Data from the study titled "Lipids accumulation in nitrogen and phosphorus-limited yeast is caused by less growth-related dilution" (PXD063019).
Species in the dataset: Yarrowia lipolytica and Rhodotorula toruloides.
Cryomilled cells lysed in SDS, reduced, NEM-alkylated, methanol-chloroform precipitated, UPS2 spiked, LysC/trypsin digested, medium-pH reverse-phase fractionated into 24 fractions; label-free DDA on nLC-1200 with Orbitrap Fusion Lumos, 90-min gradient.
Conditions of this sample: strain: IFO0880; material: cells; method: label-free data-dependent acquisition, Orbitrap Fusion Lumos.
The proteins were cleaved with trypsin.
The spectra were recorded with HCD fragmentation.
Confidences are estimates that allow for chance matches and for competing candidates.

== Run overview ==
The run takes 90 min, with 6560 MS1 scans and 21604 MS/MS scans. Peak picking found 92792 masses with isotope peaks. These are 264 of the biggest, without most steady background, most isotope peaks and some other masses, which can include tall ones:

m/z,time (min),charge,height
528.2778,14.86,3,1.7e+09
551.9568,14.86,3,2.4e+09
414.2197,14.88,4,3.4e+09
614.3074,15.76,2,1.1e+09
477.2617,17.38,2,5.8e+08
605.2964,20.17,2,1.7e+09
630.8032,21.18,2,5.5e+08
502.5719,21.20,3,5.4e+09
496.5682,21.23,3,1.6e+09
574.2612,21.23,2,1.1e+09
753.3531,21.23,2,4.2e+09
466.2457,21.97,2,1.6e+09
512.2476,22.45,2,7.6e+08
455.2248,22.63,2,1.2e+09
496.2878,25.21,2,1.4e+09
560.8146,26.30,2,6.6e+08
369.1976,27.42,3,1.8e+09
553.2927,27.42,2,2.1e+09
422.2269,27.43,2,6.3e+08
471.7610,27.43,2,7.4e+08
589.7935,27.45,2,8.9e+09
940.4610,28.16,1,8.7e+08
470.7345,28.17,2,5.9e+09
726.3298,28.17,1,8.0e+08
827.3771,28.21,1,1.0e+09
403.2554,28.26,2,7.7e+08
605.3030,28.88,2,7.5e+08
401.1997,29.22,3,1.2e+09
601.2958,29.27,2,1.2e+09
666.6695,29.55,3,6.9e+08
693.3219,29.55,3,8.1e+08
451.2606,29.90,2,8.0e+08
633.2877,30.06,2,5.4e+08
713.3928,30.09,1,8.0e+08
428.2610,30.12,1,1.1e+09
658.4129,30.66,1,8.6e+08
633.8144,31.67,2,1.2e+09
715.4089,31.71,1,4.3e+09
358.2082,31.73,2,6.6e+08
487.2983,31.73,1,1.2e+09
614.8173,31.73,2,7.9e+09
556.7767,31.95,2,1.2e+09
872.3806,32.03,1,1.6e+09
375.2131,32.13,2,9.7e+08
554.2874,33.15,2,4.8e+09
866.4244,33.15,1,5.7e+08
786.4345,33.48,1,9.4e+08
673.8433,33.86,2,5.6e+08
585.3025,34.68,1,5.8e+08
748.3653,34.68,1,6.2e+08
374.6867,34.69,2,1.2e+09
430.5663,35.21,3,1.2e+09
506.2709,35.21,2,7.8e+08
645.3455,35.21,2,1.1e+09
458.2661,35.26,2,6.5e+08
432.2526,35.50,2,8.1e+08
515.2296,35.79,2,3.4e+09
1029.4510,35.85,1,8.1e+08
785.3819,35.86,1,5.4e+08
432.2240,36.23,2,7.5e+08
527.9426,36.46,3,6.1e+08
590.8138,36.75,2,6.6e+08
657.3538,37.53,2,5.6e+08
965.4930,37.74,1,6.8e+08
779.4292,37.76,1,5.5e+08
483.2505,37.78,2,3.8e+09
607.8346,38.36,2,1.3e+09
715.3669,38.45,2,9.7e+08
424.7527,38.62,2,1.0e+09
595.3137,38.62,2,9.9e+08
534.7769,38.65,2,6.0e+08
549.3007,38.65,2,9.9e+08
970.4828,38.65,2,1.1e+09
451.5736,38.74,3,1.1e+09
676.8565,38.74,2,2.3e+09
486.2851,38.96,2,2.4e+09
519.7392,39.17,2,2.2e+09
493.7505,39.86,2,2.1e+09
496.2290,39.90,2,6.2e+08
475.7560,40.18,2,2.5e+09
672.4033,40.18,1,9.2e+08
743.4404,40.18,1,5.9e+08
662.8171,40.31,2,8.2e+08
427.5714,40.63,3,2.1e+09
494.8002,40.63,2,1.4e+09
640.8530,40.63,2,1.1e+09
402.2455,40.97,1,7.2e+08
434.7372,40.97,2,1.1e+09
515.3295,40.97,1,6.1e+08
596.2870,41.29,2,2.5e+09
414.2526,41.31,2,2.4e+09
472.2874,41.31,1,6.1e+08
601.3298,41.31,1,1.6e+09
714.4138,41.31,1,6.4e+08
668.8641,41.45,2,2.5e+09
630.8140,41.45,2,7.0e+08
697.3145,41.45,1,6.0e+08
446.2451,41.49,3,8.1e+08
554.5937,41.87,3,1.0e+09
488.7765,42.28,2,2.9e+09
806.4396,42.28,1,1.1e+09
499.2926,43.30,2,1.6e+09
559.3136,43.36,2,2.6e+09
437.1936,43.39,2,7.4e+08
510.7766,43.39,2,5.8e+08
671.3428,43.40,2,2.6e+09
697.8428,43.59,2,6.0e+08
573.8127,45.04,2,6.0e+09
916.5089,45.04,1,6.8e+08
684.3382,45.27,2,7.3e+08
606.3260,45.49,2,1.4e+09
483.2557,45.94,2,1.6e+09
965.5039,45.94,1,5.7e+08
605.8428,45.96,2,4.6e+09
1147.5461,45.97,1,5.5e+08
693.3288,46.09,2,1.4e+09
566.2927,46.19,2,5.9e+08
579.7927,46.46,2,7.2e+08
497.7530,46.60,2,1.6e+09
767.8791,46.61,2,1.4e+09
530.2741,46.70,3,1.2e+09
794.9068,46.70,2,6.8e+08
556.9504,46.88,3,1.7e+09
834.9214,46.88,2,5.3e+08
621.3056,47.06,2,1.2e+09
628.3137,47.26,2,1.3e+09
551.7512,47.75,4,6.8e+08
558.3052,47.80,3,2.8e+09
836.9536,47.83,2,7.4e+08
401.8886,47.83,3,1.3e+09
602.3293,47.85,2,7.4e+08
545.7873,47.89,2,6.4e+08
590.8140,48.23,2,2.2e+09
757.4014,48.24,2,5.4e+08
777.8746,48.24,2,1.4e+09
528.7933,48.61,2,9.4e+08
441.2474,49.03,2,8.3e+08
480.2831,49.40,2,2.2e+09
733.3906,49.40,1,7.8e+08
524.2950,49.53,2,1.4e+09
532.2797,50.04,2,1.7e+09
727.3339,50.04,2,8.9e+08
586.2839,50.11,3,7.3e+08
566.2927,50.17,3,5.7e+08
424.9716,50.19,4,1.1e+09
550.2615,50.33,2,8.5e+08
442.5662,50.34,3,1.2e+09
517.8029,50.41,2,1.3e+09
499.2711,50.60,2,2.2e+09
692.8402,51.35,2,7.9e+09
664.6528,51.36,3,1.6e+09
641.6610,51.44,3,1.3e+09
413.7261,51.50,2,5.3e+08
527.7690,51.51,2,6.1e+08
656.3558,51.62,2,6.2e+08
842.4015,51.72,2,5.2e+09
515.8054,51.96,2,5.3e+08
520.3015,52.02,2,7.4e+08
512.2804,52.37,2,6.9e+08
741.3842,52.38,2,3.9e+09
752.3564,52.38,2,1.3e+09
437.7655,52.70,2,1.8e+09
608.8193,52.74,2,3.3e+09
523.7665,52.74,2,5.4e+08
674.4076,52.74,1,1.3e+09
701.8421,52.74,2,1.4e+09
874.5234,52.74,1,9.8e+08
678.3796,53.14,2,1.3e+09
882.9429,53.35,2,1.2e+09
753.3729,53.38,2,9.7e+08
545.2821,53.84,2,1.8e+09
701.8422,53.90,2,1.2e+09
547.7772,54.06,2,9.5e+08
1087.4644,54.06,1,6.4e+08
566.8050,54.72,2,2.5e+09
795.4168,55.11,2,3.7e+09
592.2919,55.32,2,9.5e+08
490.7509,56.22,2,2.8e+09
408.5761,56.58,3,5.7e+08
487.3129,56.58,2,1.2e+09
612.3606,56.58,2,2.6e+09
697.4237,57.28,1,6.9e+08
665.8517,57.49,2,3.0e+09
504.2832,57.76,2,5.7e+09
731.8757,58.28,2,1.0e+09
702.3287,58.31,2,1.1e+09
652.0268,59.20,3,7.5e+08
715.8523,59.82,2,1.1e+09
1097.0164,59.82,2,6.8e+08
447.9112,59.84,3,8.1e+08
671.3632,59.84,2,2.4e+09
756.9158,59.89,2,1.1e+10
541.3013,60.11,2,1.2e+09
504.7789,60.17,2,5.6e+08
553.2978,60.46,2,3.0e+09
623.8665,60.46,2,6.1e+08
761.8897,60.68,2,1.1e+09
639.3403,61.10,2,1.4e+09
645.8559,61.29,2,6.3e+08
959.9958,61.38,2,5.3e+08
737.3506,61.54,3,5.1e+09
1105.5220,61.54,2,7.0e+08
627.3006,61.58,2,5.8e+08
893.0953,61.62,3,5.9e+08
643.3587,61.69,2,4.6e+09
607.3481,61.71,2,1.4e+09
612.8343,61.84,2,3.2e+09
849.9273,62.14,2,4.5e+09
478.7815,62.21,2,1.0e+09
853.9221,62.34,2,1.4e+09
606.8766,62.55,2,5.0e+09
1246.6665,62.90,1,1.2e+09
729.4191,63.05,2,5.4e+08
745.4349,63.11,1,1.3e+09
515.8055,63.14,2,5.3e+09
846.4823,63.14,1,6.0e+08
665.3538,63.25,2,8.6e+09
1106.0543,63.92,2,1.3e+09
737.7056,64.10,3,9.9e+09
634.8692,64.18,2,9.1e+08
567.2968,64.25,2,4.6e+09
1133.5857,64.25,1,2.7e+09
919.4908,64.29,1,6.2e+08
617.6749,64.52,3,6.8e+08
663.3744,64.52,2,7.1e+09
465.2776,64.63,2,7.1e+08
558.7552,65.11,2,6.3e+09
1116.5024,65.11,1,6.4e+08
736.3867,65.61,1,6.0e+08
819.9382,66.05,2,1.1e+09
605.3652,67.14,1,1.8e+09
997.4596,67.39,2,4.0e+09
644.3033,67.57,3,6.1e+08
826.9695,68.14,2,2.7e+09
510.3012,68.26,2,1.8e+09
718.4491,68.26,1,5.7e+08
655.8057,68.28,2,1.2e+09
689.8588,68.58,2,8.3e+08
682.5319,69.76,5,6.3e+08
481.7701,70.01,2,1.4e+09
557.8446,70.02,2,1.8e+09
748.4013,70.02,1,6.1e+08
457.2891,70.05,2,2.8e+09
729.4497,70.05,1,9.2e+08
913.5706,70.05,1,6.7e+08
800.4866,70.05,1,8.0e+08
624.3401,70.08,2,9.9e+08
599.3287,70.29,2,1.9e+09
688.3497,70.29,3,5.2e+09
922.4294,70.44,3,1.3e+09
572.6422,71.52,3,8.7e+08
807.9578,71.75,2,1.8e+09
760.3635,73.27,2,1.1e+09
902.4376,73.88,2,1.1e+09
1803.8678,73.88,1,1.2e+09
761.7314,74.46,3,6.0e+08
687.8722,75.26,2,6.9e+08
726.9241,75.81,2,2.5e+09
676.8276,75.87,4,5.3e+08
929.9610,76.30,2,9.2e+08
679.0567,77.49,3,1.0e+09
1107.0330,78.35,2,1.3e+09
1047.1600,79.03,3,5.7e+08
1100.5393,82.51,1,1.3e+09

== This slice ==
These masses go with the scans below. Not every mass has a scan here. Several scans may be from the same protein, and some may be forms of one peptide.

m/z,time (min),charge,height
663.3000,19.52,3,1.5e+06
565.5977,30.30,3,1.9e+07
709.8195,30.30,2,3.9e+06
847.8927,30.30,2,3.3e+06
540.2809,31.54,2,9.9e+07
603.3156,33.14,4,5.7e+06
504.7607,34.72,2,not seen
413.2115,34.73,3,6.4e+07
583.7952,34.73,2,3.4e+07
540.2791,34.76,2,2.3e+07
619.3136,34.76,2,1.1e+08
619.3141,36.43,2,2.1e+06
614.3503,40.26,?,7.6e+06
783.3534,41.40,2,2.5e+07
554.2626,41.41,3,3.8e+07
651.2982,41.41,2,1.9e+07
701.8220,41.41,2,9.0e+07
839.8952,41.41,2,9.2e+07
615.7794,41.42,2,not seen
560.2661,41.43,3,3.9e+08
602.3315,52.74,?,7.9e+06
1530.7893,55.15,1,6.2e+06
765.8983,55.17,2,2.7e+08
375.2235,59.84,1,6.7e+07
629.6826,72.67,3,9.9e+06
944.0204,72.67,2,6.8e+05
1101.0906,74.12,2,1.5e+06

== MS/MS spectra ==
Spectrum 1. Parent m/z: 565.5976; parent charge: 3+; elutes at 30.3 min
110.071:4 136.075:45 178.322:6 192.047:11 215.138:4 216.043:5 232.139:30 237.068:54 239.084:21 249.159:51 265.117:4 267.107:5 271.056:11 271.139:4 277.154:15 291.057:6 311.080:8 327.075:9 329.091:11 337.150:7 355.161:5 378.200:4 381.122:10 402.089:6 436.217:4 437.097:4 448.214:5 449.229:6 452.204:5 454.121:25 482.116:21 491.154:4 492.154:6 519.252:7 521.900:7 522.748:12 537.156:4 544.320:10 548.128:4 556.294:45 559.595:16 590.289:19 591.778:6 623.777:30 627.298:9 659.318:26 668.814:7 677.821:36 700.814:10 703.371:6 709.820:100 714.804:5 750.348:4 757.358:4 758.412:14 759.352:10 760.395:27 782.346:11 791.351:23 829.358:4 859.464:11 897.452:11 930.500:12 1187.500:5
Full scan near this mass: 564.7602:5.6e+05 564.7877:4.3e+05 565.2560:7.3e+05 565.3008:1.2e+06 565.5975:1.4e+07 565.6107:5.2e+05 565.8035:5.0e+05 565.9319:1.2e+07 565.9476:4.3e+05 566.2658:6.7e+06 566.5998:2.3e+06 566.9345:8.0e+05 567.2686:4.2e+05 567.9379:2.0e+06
Ranked matches:
#1 LYTASDM[Oxidation]HGIAATDGR, probability 0.99
Fragment matches:
ion	m/z
y14++	709.820
a2	249.159
imm Y	136.075
y14-CH4SO++	677.821
y2	232.139
y12++	623.777
y8	760.395
y15++	791.351
y6	590.289
p-H2O+++	559.595
b2	277.154
y10++	522.748
y9	897.452
y15-H2O++	782.346
y14-H2O++	700.814
y15-CH4SO++	759.352
y5	519.252
y12-CH4SO++	591.778
y9++	449.229
y7	703.371
y4	448.214
int YT	265.117
b3	378.200
imm H	110.071

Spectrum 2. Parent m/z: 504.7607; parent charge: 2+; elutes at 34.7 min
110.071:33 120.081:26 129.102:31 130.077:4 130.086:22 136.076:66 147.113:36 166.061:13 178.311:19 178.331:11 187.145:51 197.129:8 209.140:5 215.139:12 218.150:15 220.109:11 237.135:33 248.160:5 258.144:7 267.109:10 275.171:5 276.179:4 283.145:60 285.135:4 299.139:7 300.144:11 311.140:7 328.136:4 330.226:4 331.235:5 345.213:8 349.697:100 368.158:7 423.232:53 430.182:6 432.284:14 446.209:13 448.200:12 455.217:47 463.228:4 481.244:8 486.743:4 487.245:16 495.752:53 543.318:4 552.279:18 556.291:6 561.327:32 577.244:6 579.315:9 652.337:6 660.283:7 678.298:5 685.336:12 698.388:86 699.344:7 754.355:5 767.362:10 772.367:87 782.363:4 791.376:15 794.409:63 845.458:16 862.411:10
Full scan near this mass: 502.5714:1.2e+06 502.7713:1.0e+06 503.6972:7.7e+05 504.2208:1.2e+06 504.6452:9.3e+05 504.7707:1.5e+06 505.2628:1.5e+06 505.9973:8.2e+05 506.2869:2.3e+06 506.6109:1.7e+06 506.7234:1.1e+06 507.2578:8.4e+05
Ranked matches:
#1 YFHETLAK, probability 0.99
Fragment matches:
ion	m/z
y6++	349.697
y6	698.388
imm Y	136.076
a2	283.145
y7++	423.232
int TL-CO	187.145
y1	147.113
imm H	110.071
y5	561.327
y1-H2O	129.102
imm F	120.081
y1-NH3	130.086
y7	845.458
y2	218.150
b6	791.376
y4	432.284
b3	448.200
int TL	215.139
int HE	267.109
b7	862.411
int TL-H2O	197.129
int HETL	481.244
b5-H2O	660.283
int HET	368.158
b2	311.140
b4	577.244
b5	678.298
y3	331.235
y5-H2O	543.318
int FH	285.135

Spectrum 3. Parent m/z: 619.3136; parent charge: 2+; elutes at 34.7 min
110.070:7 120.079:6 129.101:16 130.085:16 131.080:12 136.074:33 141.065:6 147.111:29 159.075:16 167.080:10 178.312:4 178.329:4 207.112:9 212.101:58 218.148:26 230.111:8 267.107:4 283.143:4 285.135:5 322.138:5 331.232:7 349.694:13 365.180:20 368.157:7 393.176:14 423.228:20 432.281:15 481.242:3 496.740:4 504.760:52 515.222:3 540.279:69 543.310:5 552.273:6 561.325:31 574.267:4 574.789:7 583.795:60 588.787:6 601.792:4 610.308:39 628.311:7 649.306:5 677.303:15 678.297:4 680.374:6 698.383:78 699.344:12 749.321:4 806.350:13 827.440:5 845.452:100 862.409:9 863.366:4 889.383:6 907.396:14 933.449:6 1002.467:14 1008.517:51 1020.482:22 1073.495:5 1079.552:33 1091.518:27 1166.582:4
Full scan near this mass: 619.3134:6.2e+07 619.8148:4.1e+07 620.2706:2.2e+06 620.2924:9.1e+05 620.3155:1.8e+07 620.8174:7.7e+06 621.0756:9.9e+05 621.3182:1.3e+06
Against scan 2, this peptide measures about 229.11 Da heavier. Shared peaks include scan 2's y2, y3, y4, y5, y6, y6++, y7 and y7++. Moved by the same mass: scan 2's b3 to 677.303 (b6 here), b4 to 806.350 (b7 here), b5 to 907.396 (b8 here), b6 to 1020.482 (b9 here), b7 to 1091.518 (b10 here).
Ranked matches:
#1 ASAYFHETLAK, probability 0.99
Fragment matches:
ion	m/z
y7	845.452
y6	698.383
y9++	540.279
y10++	583.795
b3-H2O	212.101
y8++	504.760
y8	1008.517
p-H2O++	610.308
y9	1079.552
imm Y	136.074
y5	561.325
y1	147.111
b10	1091.518
y2	218.148
b9	1020.482
a4	365.180
y7++	423.228
y1-H2O	129.101
y1-NH3	130.085
b2	159.075
y4	432.281
b6	677.303
b8	907.396
b9-H2O	1002.467
b4	393.176
y6++	349.694
b7	806.350
a2	131.080
b3	230.111
y3	331.232
y10-H2O++	574.789
imm H	110.070
int HET	368.157
imm F	120.079
b8-H2O	889.383
b2-H2O	141.065
y6-H2O	680.374
a6	649.306
b10-H2O	1073.495
y7-H2O	827.440
y5-H2O	543.310
int SAY	322.138
int FH	285.135
int HE	267.107
y10	1166.582
int HETL	481.242
int FHET	515.222

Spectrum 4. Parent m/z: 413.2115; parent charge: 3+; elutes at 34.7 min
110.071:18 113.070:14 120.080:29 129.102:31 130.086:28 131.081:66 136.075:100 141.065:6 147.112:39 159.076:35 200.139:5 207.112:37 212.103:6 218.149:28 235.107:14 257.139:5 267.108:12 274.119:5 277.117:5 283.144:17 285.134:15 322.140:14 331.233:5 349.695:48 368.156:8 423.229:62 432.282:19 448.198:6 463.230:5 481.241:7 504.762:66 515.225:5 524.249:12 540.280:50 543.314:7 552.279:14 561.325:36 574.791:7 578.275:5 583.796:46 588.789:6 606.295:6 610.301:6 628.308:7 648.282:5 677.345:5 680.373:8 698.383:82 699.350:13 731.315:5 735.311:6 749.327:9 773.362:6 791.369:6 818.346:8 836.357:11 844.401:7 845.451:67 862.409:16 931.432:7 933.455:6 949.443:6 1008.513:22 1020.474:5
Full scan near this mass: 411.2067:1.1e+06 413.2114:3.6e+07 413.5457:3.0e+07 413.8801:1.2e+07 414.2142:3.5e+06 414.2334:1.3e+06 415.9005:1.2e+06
Same neutral mass as scan 3, at another charge and at about the same time. Recurring here: that scan's y6, y6++, y7, y7++, y8, y8++, y9++ and y10++.
Ranked matches:
#1 ASAYFHETLAK, probability 0.99
Fragment matches:
ion	m/z
imm Y	136.075
y6	698.383
y7	845.451
a2	131.081
y8++	504.762
y7++	423.229
y9++	540.280
y6++	349.695
y10++	583.796
y1	147.112
int AY-CO	207.112
y5	561.325
b2	159.076
y1-H2O	129.102
imm F	120.080
y2	218.149
y1-NH3	130.086
y8	1008.513
y4	432.282
imm H	110.071
int FH	285.134
int AY	235.107
int SAY	322.140
int HE	267.108
y6-H2O	680.373
int HET	368.156
y5-H2O	543.314
y10-H2O++	574.791
int HETL	481.241
b3-H2O	212.103
int YFH	448.198
b2-H2O	141.065
y2-H2O	200.139
y3	331.233
int FHET	515.225
b9	1020.474
int FH-CO	257.139

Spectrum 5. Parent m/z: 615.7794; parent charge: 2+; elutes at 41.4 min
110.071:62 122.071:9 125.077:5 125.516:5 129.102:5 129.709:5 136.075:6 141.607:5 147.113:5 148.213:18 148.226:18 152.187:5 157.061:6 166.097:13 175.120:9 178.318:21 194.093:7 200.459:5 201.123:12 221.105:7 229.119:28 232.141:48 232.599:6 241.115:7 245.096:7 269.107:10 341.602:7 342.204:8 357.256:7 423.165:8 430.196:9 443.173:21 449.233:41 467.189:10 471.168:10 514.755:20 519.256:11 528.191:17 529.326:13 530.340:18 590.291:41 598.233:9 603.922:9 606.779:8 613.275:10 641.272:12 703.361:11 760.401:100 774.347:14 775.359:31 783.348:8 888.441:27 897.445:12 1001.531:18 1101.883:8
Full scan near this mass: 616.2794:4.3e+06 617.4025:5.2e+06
Against scan 1, the neutral mass is about 464.23 Da lighter. Shared peaks include scan 1's y2, y5, y6, y8, y9 and y9++.
Ranked matches:
#1 SDMHGIAATDGR, probability 0.99
Fragment matches:
ion	m/z
y8	760.401
imm H	110.071
y2	232.141
y9++	449.233
y6	590.291
a4	443.173
y10++	514.755
b5	528.191
b6	641.272
y9	897.445
y5	519.256
b4	471.168
a6	613.275
int MH	269.107
y1	175.120
b8	783.348
p-H2O++	606.779
int MH-CO	241.115

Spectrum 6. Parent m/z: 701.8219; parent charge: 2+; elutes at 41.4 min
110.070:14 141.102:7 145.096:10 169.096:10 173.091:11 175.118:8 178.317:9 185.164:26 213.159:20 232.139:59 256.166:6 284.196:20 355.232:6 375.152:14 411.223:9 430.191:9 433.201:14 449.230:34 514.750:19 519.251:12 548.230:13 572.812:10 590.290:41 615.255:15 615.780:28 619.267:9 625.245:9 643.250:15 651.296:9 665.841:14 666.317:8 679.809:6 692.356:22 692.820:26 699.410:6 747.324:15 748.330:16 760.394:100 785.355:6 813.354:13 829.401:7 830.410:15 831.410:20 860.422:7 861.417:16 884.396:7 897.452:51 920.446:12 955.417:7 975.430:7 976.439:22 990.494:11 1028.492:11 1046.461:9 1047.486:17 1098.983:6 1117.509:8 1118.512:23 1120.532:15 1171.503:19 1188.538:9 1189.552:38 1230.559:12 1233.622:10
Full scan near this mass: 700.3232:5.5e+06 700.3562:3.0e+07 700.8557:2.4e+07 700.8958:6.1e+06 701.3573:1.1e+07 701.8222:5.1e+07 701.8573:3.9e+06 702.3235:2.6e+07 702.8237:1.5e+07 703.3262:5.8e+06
Relative to scan 5, this peptide measures about 172.09 Da heavier. Shared peaks include that scan's y1, y2, y5, y6, y8, y9, y9++ and y10++. Moved by the same mass: scan 5's b4 to 643.250 (b6 here), b6 to 813.354 (b8 here).
Ranked matches:
#1 TASDMHGIAATDGR, probability 0.99
Fragment matches:
ion	m/z
y8	760.394
y2	232.139
y9	897.452
y6	590.290
y9++	449.230
y12++	615.780
p-H2O++	692.820
b12	1171.503
y10++	514.750
b6	643.250
a6	615.255
imm H	110.070
b4	375.152
b8	813.354
y12	1230.559
y5	519.251
y10	1028.492
b2	173.091
a2	145.096
b6-H2O	625.245
y13++	651.296
y1	175.118
b9	884.396
a8	785.355
int IAA	256.166

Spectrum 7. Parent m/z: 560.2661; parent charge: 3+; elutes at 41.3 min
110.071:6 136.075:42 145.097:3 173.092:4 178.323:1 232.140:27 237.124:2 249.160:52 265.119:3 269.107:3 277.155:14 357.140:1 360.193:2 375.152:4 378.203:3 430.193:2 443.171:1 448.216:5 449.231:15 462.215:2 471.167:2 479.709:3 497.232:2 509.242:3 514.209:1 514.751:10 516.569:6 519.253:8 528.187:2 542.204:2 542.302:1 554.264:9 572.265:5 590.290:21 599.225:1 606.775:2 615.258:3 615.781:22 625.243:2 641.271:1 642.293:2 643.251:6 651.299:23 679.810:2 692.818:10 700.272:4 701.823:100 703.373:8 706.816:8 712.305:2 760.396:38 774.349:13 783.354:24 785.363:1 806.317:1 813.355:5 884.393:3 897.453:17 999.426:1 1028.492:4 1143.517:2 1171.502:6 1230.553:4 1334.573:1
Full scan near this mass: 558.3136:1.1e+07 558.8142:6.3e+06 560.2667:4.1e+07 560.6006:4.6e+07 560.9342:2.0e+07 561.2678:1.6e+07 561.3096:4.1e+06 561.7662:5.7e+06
Compared with scan 1, this peptide measures about 15.99 Da lighter. The peaks in common include scan 1's b3, y2, y4, y5, y6, y7, y8 and y9. Moved by the same mass, divided by the ion's charge: scan 1's y10++ to 514.751, y12++ to 615.781, y14++ to 701.823, y15++ to 783.354.
Ranked matches:
#1 LYTASDMHGIAATDGR, probability 0.99
Fragment matches:
ion	m/z
y14++	701.823
a2	249.160
imm Y	136.075
y8	760.396
y2	232.140
y15++	783.354
b6	651.299
y12++	615.781
y6	590.290
y9	897.453
b2	277.155
y15-H2O++	774.349
y14-H2O++	692.818
y10++	514.751
p-H2O+++	554.264
y7	703.373
y5	519.253
imm H	110.071
y4	448.216
y11++	572.265
y10	1028.492
y12	1230.553
int TA	173.092
int TASD	375.152
b9-H2O++	479.709
b3	378.203
int TA-CO	145.097
int MH	269.107
int YT	265.119
y13-H2O++	642.293
y11	1143.517
b3-H2O	360.193
y12-H2O++	606.775
int YT-CO	237.124
int SDMH	471.167

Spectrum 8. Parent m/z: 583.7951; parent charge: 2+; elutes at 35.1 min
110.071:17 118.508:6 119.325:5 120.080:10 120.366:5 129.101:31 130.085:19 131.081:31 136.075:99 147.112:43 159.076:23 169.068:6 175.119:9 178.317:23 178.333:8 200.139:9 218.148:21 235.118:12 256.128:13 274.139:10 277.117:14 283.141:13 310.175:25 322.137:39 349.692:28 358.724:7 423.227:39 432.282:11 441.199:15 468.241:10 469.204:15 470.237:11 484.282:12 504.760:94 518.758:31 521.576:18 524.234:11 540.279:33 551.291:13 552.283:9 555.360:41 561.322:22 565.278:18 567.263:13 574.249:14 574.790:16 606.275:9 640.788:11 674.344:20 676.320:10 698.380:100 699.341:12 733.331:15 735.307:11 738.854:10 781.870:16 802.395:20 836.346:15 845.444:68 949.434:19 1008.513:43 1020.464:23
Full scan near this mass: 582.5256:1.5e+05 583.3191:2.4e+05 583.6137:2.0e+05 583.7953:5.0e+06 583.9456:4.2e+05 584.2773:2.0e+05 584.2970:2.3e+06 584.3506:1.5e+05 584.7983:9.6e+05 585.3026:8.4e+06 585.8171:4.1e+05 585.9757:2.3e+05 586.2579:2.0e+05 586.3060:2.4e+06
Against scan 3, the neutral mass is about 71.04 Da lighter. The peaks in common include that scan's y5, y6, y6++, y7, y7++, y8, y8++ and y9++. Shifted by that mass: scan 3's b3 to 159.076 (b2 here), b4 to 322.137 (b3 here), b6 to 606.275 (b5 here), b7 to 735.307 (b6 here), b8 to 836.346 (b7 here).
Ranked matches:
#1 SAYFHETLAK, probability 0.99
Fragment matches:
ion	m/z
y6	698.380
imm Y	136.075
y8++	504.760
y7	845.444
y1	147.112
y8	1008.513
b3	322.137
y7++	423.227
y9++	540.279
a2	131.081
y1-H2O	129.101
y6++	349.692
b9	1020.464
b2	159.076
y5	561.322
y2	218.148
b8	949.434
y1-NH3	130.085
imm H	110.071
p-H2O++	574.790
b7	836.346
b4	469.204
y4	432.282
b6	735.307
imm F	120.080
b5	606.275
y2-H2O	200.139

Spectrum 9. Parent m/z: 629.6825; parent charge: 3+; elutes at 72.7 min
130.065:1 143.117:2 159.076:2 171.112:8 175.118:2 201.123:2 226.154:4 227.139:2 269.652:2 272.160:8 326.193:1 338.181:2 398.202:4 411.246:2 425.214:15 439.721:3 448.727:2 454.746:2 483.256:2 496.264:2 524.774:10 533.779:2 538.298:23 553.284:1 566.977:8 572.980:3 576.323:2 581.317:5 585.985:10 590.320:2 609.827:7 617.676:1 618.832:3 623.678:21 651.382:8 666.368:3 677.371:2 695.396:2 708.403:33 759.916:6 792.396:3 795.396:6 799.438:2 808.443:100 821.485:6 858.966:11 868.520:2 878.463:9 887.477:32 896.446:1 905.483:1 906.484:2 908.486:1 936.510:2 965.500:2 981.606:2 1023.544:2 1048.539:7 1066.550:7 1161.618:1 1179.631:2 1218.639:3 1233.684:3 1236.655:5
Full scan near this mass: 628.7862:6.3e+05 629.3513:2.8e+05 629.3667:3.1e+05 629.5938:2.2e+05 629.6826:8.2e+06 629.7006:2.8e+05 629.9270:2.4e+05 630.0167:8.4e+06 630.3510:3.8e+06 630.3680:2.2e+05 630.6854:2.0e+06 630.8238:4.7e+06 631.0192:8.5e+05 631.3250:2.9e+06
Ranked matches:
#1 LGTPERPLSDLGLLSYR, probability 0.99
Fragment matches:
ion	m/z
y14++	808.443
y6	708.403
y16++	887.477
y4	538.298
p-H2O+++	623.678
y3	425.214
y15++	858.966
b10-H2O++	524.774
y16-H2O++	878.463
b3	272.160
b2	171.112
y5	651.382
b10	1066.550
b10-H2O	1048.539
b12-H2O++	609.827
y13++	759.916
y7	821.485
b12	1236.655
b11-H2O++	581.317
y15+++	572.980
b12++	618.832
b13-H2O++	666.368
b12-H2O	1218.639
y11	1233.684
y9	1023.544
y12++	695.396
a2	143.117
y14-H2O++	799.438
y1	175.118
b11	1179.631
y2	338.181
y4++	269.652
y8	936.510
int LS	201.123
b10++	533.779
int GT	159.076
y7++	411.246
b11++	590.320
y5++	326.193
b11-H2O	1161.618

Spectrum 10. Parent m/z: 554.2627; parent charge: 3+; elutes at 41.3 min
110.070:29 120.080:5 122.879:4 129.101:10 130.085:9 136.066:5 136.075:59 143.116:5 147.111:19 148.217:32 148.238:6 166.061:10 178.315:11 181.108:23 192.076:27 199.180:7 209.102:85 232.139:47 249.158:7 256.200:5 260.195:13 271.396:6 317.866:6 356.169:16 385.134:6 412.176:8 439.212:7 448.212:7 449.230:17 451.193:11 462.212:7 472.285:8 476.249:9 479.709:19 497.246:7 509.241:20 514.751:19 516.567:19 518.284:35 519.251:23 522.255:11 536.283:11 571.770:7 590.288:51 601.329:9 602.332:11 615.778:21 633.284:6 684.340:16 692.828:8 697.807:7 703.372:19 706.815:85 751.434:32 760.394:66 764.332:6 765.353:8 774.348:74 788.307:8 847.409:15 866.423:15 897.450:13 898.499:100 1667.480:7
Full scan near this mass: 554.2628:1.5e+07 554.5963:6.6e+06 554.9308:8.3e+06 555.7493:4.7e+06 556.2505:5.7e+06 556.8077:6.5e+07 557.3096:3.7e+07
Compared with scan 7, this peptide measures about 18.01 Da lighter. The peaks in common include scan 7's y4, y5, y6, y7, y8, y9, y10++ and y12++. Shifted by that mass, divided by the ion's charge: that scan's b6 to 633.284, y14++ to 692.828, y15++ to 774.348.
Ranked matches:
#1 LYT[Dehydrated]ASDMHGIAATDGR, probability 0.85
Fragment matches:
ion	m/z
y15++	774.348
y8	760.394
imm Y	136.075
y6	590.288
y2	232.139
imm H	110.070
y5	519.251
y12++	615.778
y15+++	516.567
b9++	479.709
y7	703.372
y10++	514.751
y9++	449.230
y9	897.450
b8++	451.193
y14++	692.828
y15-H2O++	765.353
b11++	571.770
a2	249.158
y4	448.212
y14+++	462.212
int MHGI	439.212
b7	764.332
b6	633.284

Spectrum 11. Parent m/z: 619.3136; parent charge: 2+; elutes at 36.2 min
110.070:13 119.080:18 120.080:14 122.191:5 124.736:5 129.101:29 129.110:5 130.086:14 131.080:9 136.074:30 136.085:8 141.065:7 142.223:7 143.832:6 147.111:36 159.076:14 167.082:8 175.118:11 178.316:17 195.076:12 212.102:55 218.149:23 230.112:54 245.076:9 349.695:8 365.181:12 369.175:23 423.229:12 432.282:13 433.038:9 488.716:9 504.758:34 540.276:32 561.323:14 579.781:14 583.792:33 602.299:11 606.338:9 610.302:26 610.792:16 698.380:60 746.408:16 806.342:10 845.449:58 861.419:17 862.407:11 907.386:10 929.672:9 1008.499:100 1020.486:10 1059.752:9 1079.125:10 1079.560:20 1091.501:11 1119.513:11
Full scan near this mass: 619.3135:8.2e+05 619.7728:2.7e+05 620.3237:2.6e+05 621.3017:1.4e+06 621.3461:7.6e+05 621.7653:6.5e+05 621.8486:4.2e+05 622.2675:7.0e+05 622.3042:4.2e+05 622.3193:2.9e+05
Same precursor as scan 3. Recurring here: scan 3's y6++, y7, y7++, y8, y8++, y9, y9++ and y10++.
Ranked matches:
#1 ASAYFHETLAK, probability 0.99
Fragment matches:
ion	m/z
y8	1008.499
y6	698.380
y7	845.449
b3-H2O	212.102
b3	230.112
y1	147.111
y8++	504.758
y10++	583.792
y9++	540.276
imm Y	136.074
y1-H2O	129.101
p-H2O++	610.302
y2	218.149
y9	1079.560
p-NH3++	610.792
y1-NH3	130.086
y5	561.323
b2	159.076
imm F	120.080
y4	432.282
imm H	110.070
y7++	423.229
b10	1091.501
b9	1020.486
b8	907.386
b7	806.342
a2	131.080
y6++	349.695
b2-H2O	141.065

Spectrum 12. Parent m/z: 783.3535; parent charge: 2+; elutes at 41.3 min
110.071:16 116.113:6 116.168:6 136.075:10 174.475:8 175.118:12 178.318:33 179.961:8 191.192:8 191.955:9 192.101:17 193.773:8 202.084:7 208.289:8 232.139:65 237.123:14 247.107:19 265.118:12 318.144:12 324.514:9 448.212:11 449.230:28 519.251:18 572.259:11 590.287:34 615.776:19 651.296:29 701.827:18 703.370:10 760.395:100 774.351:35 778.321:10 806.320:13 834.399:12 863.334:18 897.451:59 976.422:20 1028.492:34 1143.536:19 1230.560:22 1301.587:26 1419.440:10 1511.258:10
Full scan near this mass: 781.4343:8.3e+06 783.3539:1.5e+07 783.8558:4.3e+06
Against scan 7, this peptide measures about 113.08 Da lighter. The two peak together, so the shorter may have broken off the longer in the ion source. Shared peaks include scan 7's y8, y9, y10, y11, y11++, y12, y12++ and y14++. Moved by the same mass: scan 7's b3 to 265.118 (b2 here).
Ranked matches:
#1 YTASDMHGIAATDGR, probability 0.99
Fragment matches:
ion	m/z
y8	760.395
y2	232.139
y9	897.451
p-H2O++	774.351
y6	590.287
y10	1028.492
y13++	651.296
y9++	449.230
y13	1301.587
y12	1230.560
b9	976.422
b2-H2O	247.107
y11	1143.536
y12++	615.776
y14++	701.827
b8	863.334
y5	519.251
imm H	110.071
a2	237.123
b7	806.320
y1	175.118
b2	265.118
b3-H2O	318.144
y4	448.212
y11++	572.259
a7	778.321
y7	703.370
imm Y	136.075

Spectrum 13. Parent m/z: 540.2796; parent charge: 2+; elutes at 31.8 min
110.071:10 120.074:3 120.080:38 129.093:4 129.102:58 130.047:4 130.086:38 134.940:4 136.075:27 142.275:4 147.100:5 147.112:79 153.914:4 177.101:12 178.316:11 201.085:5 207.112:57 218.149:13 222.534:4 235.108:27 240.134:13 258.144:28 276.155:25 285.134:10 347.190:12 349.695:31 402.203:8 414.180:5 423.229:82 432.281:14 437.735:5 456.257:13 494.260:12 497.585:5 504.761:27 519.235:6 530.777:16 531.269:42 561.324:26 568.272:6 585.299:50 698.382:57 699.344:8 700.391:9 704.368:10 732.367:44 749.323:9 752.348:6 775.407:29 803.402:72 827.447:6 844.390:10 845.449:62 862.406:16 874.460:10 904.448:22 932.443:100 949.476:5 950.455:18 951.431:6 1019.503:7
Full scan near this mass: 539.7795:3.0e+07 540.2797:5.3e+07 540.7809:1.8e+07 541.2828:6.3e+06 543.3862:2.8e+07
Against scan 2, this peptide measures about 71.04 Da heavier. The peaks in common include scan 2's y1, y2, y4, y5, y6, y6++, y7 and y7++. Moved by the same mass: that scan's b3 to 519.235 (b4 here), b5 to 749.323 (b6 here), b6 to 862.406 (b7 here).
Ranked matches:
#1 AYFHETLAK, probability 0.99
Fragment matches:
ion	m/z
y7++	423.229
y1	147.112
y7	845.449
y1-H2O	129.102
y6	698.382
a2	207.112
p-H2O++	531.269
y1-NH3	130.086
imm F	120.080
y6++	349.695
imm Y	136.075
b2	235.108
y8++	504.761
y5	561.324
b7	862.406
y4	432.281
y2	218.149
int FH	285.134
b7-H2O	844.390
imm H	110.071
b6	749.323
y7-H2O	827.447
b4	519.235

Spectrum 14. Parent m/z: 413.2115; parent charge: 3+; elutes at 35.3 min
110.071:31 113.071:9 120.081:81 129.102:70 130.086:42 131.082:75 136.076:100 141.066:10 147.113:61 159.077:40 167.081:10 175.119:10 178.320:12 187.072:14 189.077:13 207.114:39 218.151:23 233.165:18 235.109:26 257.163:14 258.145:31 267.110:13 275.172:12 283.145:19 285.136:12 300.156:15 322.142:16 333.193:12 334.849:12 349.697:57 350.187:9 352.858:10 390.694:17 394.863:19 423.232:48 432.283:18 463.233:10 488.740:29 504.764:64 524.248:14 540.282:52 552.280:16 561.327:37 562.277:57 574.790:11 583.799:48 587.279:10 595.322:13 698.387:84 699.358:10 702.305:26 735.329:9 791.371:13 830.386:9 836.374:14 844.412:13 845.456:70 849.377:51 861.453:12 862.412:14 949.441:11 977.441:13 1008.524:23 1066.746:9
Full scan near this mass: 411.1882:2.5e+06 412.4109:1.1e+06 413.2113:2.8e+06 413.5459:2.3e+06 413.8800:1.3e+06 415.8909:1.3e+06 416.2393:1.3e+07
The same precursor as scan 4. Shared peaks include scan 4's y6, y6++, y7, y7++, y8, y8++, y9++ and y10++.
Ranked matches:
#1 ASAYFHETLAK, probability 0.99
Fragment matches:
ion	m/z
imm Y	136.076
y6	698.387
imm F	120.081
a2	131.082
y1-H2O	129.102
y7	845.456
y8++	504.764
y1	147.113
y6++	349.697
y9++	540.282
y7++	423.232
y10++	583.799
y1-NH3	130.086
b2	159.077
int AY-CO	207.114
y5	561.327
imm H	110.071
int AY	235.109
y2	218.151
y8	1008.524
y4	432.283
int SAY	322.142
int HE	267.110
int FH	285.136
y10-H2O++	574.790
b2-H2O	141.066

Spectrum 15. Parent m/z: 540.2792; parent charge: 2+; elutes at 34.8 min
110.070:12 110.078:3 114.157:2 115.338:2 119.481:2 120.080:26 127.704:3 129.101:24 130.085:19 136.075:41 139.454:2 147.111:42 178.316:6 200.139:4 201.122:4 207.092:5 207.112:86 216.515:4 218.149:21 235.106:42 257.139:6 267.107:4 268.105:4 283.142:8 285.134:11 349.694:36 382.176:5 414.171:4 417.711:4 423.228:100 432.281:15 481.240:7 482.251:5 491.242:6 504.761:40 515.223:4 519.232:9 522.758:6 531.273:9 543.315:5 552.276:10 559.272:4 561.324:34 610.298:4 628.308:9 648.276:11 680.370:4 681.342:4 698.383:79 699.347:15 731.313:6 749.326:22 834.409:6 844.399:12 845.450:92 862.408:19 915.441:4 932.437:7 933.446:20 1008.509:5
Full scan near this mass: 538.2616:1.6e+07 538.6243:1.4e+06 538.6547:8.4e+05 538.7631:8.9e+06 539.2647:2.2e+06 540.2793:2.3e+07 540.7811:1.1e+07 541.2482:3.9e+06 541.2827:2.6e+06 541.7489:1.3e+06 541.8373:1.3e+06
The same precursor as scan 13, but 3 min later. Shared peaks include scan 13's y2, y4, y5, y6, y6++, y7, y7++ and y8++.
Ranked matches:
#1 AYFHETLAK, probability 0.99
Fragment matches:
ion	m/z
y7++	423.228
y7	845.450
a2	207.112
y6	698.383
b2	235.106
y1	147.111
imm Y	136.075
y8++	504.761
y6++	349.694
y5	561.324
imm F	120.080
y1-H2O	129.101
b6	749.326
y2	218.149
b8	933.446
b7	862.408
y1-NH3	130.085
y4	432.281
b7-H2O	844.399
imm H	110.070
int FH	285.134
b5	648.276
b4	519.232
p-H2O++	531.273
int HETL	481.240
a4	491.242
int FH-CO	257.139
b6-H2O	731.313
a7	834.409
y5-H2O	543.315
b3	382.176
y8	1008.509
y6-H2O	680.370
b8-H2O	915.441
int FHET	515.223
int HE	267.107
y2-H2O	200.139
y2-NH3	201.122

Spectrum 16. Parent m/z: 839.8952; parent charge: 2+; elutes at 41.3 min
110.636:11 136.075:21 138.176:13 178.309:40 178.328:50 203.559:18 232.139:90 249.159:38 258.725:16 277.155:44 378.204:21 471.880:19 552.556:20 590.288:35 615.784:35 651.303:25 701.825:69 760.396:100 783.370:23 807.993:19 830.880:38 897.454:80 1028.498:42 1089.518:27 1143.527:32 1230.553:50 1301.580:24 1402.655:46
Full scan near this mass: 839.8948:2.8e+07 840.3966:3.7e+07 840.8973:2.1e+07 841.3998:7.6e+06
The same neutral mass as scan 7, at another charge and at about the same time. Recurring here: scan 7's y6, y8, y9, y10, y11, y12, y12++ and y14++.
Ranked matches:
#1 LYTASDMHGIAATDGR, probability 0.99
Fragment matches:
ion	m/z
y8	760.396
y2	232.139
y9	897.454
y14++	701.825
y12	1230.553
y14	1402.655
b2	277.155
y10	1028.498
a2	249.159
p-H2O++	830.880
y6	590.288
y12++	615.784
y11	1143.527
b10	1089.518
b6	651.303
y13	1301.580
imm Y	136.075
b3	378.204

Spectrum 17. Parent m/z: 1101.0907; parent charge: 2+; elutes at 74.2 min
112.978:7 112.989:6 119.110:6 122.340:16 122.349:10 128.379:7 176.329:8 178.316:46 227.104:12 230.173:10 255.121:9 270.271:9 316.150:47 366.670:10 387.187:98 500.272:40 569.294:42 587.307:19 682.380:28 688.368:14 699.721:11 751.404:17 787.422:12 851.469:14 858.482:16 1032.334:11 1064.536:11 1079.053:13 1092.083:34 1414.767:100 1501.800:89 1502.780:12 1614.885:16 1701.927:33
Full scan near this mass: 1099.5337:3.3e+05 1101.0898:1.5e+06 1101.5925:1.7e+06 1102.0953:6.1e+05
Ranked matches:
#1 [Acetyl]-TTAALSLSPTSASLGLGRPSSGK, probability 0.90
Fragment matches:
ion	m/z
y15	1414.767
b4	387.187
y16	1501.800
b3	316.150
b6-H2O	569.294
b5	500.272
p-H2O++	1092.083
y18	1701.927
b7-H2O	682.380
b6	587.307
y16++	751.404
y17	1614.885
y9	858.482
y18++	851.469
y7	688.368
b8	787.422
b2-H2O	227.104

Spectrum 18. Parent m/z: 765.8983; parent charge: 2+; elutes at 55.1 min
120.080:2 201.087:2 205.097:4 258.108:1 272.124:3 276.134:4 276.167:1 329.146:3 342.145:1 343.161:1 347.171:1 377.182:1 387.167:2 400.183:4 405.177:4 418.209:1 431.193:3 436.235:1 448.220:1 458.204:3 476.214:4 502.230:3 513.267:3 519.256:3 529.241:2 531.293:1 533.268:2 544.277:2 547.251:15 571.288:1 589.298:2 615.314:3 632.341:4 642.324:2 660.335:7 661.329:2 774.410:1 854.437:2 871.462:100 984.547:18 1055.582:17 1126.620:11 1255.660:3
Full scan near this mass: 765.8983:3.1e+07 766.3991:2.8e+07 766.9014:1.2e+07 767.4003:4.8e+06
Ranked matches:
#1 FGAEAAIPLQQETR, probability 0.99
Fragment matches:
ion	m/z
y7	871.462
y8	984.547
y9	1055.582
b6	547.251
y10	1126.620
b7	660.335
a7	632.341
b5	476.214
b4	405.177
b3	276.134
b2	205.097
b5-H2O	458.204
a6	519.256
int GAEA	329.146
int AEA	272.124
y11	1255.660
b6-H2O	529.241
y7-NH3	854.437
int AE	201.087
y5	661.329
imm F	120.080
b4-H2O	387.167
y4	533.268
b7-H2O	642.324
a5	448.220
y2	276.167
int QE	258.108
y7++	436.235
y6	774.410
a4	377.182
int AEAA	343.161

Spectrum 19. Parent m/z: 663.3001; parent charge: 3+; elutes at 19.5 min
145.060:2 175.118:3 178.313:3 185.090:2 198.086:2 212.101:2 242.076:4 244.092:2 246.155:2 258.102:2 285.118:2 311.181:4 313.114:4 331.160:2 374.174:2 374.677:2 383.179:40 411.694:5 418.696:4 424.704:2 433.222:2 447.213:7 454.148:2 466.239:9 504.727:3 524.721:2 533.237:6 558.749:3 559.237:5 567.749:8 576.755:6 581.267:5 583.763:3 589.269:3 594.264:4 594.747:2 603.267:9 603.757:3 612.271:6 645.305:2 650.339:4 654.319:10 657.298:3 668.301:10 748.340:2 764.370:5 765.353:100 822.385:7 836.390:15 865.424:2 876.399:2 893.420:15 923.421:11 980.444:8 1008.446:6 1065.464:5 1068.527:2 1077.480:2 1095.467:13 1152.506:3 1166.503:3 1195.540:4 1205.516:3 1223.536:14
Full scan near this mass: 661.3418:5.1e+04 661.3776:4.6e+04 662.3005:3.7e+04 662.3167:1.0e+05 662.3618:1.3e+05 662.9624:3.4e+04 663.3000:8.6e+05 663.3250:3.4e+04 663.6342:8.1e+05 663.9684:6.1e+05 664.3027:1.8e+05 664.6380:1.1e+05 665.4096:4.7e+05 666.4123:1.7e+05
Ranked matches:
#1 GGEVREWLGGTGDRMSEK with an aluminium ion in place of three protons (+23.958 Da); the site is not settled, probability 0.40
Fragment matches:
ion	m/z
y6	765.353
y6++	383.179
b12	1223.536
y8	923.421
b12-H2O++	603.267
y9	980.444
y7	822.385
b10++	533.237
b12++	612.271
b9	1008.446
y7++	411.694
b10	1065.464
a12	1195.540
b12-NH3++	603.757
b12-H2O	1205.516
b9++	504.727
p-H2O+++	657.298
b11	1166.503
b11++	583.763
y6-NH3	748.340
b10-NH3++	524.721
b3	244.092
y6-H2O++	374.174

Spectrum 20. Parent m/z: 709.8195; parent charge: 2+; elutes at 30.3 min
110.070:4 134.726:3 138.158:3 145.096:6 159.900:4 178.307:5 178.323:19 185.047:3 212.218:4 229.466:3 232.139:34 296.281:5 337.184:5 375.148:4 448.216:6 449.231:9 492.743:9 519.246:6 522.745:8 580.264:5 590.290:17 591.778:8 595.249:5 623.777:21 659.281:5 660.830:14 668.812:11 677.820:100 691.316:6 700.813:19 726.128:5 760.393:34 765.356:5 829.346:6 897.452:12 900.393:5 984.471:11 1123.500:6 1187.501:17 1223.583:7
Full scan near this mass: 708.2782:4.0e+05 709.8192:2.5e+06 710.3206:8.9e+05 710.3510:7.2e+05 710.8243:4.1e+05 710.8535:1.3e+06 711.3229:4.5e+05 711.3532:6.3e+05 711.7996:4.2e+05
Compared with scan 6, the neutral mass is about 16.00 Da heavier. Shared peaks include scan 6's b4, y2, y5, y6, y8, y9 and y9++. Shifted by that mass, divided by the ion's charge: scan 6's b8 to 829.346, b9 to 900.393, b12 to 1187.501, y10++ to 522.745, y12++ to 623.777.
Ranked matches:
#1 TASDM[Oxidation]HGIAATDGR, probability 0.99
Fragment matches:
ion	m/z
p-CH4SO++	677.820
y2	232.139
y8	760.393
y12++	623.777
p-H2O++	700.813
b12	1187.501
y6	590.290
y9	897.452
y9++	449.231
y10++	522.745
y12-CH4SO++	591.778
a2	145.096
y4	448.216
b8	829.346
b12-CH4SO	1123.500
y5	519.246
y11++	580.264
b8-CH4SO	765.356
b6-CH4SO	595.249
b9	900.393
b4	375.148
imm H	110.070

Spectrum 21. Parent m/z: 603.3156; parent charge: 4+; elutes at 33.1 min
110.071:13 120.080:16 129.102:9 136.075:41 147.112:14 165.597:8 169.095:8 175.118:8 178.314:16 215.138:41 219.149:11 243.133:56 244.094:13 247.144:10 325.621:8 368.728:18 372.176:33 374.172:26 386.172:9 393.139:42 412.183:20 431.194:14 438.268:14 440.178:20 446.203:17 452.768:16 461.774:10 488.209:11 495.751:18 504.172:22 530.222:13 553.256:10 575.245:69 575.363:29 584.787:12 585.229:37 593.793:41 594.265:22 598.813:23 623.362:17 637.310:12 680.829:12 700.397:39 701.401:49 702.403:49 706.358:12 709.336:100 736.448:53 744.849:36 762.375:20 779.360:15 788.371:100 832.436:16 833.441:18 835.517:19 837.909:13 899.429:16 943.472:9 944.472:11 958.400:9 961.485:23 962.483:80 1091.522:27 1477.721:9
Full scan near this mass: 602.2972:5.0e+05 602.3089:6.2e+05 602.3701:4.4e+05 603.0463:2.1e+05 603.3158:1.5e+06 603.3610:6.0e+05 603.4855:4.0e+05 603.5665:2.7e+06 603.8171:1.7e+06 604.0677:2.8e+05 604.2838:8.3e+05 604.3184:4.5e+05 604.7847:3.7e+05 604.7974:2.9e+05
Ranked matches:
#1 QARPIGLVSAGSSSSLHGDETGRK, probability 0.90
Fragment matches:
ion	m/z
y14++	709.336
y16++	788.371
b7	736.448
y11++	593.793
y15++	744.849
p-H2O++++	598.813
y7	762.375
b8	835.517
b7++	368.728
b6	623.362
b9-H2O++	452.768
y8	899.429
y16-H2O++	779.360
y1	147.112
imm H	110.071
y17++	837.909
y12++	637.310
y13++	680.829
y11-H2O++	584.787
b9++	461.774
y1-H2O	129.102

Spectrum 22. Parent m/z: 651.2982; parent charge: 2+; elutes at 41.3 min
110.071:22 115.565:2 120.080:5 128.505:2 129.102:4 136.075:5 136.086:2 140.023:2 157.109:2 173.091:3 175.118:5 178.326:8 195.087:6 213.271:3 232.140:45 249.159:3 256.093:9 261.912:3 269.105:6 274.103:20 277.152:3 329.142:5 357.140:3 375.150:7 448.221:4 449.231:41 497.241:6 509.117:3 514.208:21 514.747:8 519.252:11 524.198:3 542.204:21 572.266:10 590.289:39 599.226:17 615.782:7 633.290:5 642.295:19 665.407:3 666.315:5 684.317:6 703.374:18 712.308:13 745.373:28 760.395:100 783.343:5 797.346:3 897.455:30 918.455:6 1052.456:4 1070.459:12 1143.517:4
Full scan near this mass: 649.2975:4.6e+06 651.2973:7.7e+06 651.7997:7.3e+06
Relative to scan 5, the neutral mass is about 71.04 Da heavier. Shared peaks include that scan's y1, y2, y5, y6, y8, y9, y9++ and y10++. Shifted by that mass: that scan's b4 to 542.204 (b5 here), b5 to 599.226 (b6 here), b6 to 712.308 (b7 here).
Ranked matches:
#1 ASDMHGIAATDGR, probability 0.99
Fragment matches:
ion	m/z
y8	760.395
y2	232.140
y9++	449.231
y6	590.289
y9	897.455
imm H	110.071
b5	542.204
a5	514.208
b3	274.103
p-H2O++	642.295
y7	703.374
b6	599.226
b7	712.308
b11	1070.459
y5	519.252
y11++	572.266
b3-H2O	256.093
y10++	514.747
y12++	615.782
int MH	269.105
int HG	195.087
a7	684.317
y1	175.118
b8	783.343
y4	448.221
b11-H2O	1052.456
y11	1143.517
int AT	173.091
b5-H2O	524.198
y1-H2O	157.109

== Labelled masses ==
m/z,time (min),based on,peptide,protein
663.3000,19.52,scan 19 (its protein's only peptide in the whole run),GGEVREWLGGTGDRMSEK with an aluminium ion in place of three protons (+23.958 Da) (unlocalised) (only a guess),"BY PROTMAP: gi|472580751|gb|EMS18529.1| myosin regulatory light chain 9 [Rhodosporidium toruloides NP11] gi|647402977|emb|CDR49165.1| RHTO0S23e02058g1_1 [Rhodosporidium toruloides] (A0A0K3CAH7), if the peptide is right (rests on one peptide)"
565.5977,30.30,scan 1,LYTASDM[Oxidation]HGIAATDGR,Clu domain-containing protein (A0A0K3C7H3)
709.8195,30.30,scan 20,TASDM[Oxidation]HGIAATDGR,Clu domain-containing protein (A0A0K3C7H3)
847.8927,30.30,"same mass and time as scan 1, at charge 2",LYTASDM[Oxidation]HGIAATDGR,Clu domain-containing protein (A0A0K3C7H3)
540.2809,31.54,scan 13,AYFHETLAK,Clu domain-containing protein (A0A0K3C7H3)
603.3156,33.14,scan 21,QARPIGLVSAGSSSSLHGDETGRK,Histone acetyltransferase (A0A0K3CET3)
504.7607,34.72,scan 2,YFHETLAK,Clu domain-containing protein (A0A0K3C7H3)
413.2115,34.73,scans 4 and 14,ASAYFHETLAK,Clu domain-containing protein (A0A0K3C7H3)
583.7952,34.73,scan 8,SAYFHETLAK,Clu domain-containing protein (A0A0K3C7H3)
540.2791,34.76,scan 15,AYFHETLAK,Clu domain-containing protein (A0A0K3C7H3)
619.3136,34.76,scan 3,ASAYFHETLAK,Clu domain-containing protein (A0A0K3C7H3)
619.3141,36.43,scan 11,ASAYFHETLAK,Clu domain-containing protein (A0A0K3C7H3)
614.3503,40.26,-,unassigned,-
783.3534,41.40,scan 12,YTASDMHGIAATDGR,Clu domain-containing protein (A0A0K3C7H3)
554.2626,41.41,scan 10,LYT[Dehydrated]ASDMHGIAATDGR,Clu domain-containing protein (A0A0K3C7H3)
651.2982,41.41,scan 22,ASDMHGIAATDGR,Clu domain-containing protein (A0A0K3C7H3)
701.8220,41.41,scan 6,TASDMHGIAATDGR,Clu domain-containing protein (A0A0K3C7H3)
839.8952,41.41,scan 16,LYTASDMHGIAATDGR,Clu domain-containing protein (A0A0K3C7H3)
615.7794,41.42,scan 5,SDMHGIAATDGR,Clu domain-containing protein (A0A0K3C7H3)
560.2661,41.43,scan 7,LYTASDMHGIAATDGR,Clu domain-containing protein (A0A0K3C7H3)
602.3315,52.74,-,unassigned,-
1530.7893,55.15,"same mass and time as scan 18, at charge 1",FGAEAAIPLQQETR,Clu domain-containing protein (A0A0K3C7H3)
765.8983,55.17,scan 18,FGAEAAIPLQQETR,Clu domain-containing protein (A0A0K3C7H3)
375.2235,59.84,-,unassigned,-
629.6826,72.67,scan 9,LGTPERPLSDLGLLSYR,Histone acetyltransferase (A0A0K3CET3)
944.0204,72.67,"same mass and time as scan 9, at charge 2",LGTPERPLSDLGLLSYR,Histone acetyltransferase (A0A0K3CET3)
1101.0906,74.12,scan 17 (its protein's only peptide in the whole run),[Acetyl]-TTAALSLSPTSASLGLGRPSSGK,BY PROTMAP: gi|472580751|gb|EMS18529.1| myosin regulatory light chain 9 [Rhodosporidium toruloides NP11] gi|647402977|emb|CDR49165.1| RHTO0S23e02058g1_1 [Rhodosporidium toruloides] (A0A0K3CAH7) (rests on one peptide)

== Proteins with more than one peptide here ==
- Scans 1, 2, 3, 4, 5, 6, 7, 8, 10, 11, 12, 13, 14, 15, 16, 18, 20 and 22: 10 peptides of Clu domain-containing protein (FGENESH: predicted gene_2.689, A0A0K3C7H3). These scans cover residues 692-702, 725-740 and 1354-1367 of its 1531 residues.
- Scans 9 and 21: 2 peptides of Histone acetyltransferase (FGENESH: predicted gene_7.475, A0A0K3CET3). These scans cover residues 256-279 and 736-752 of its 1342 residues.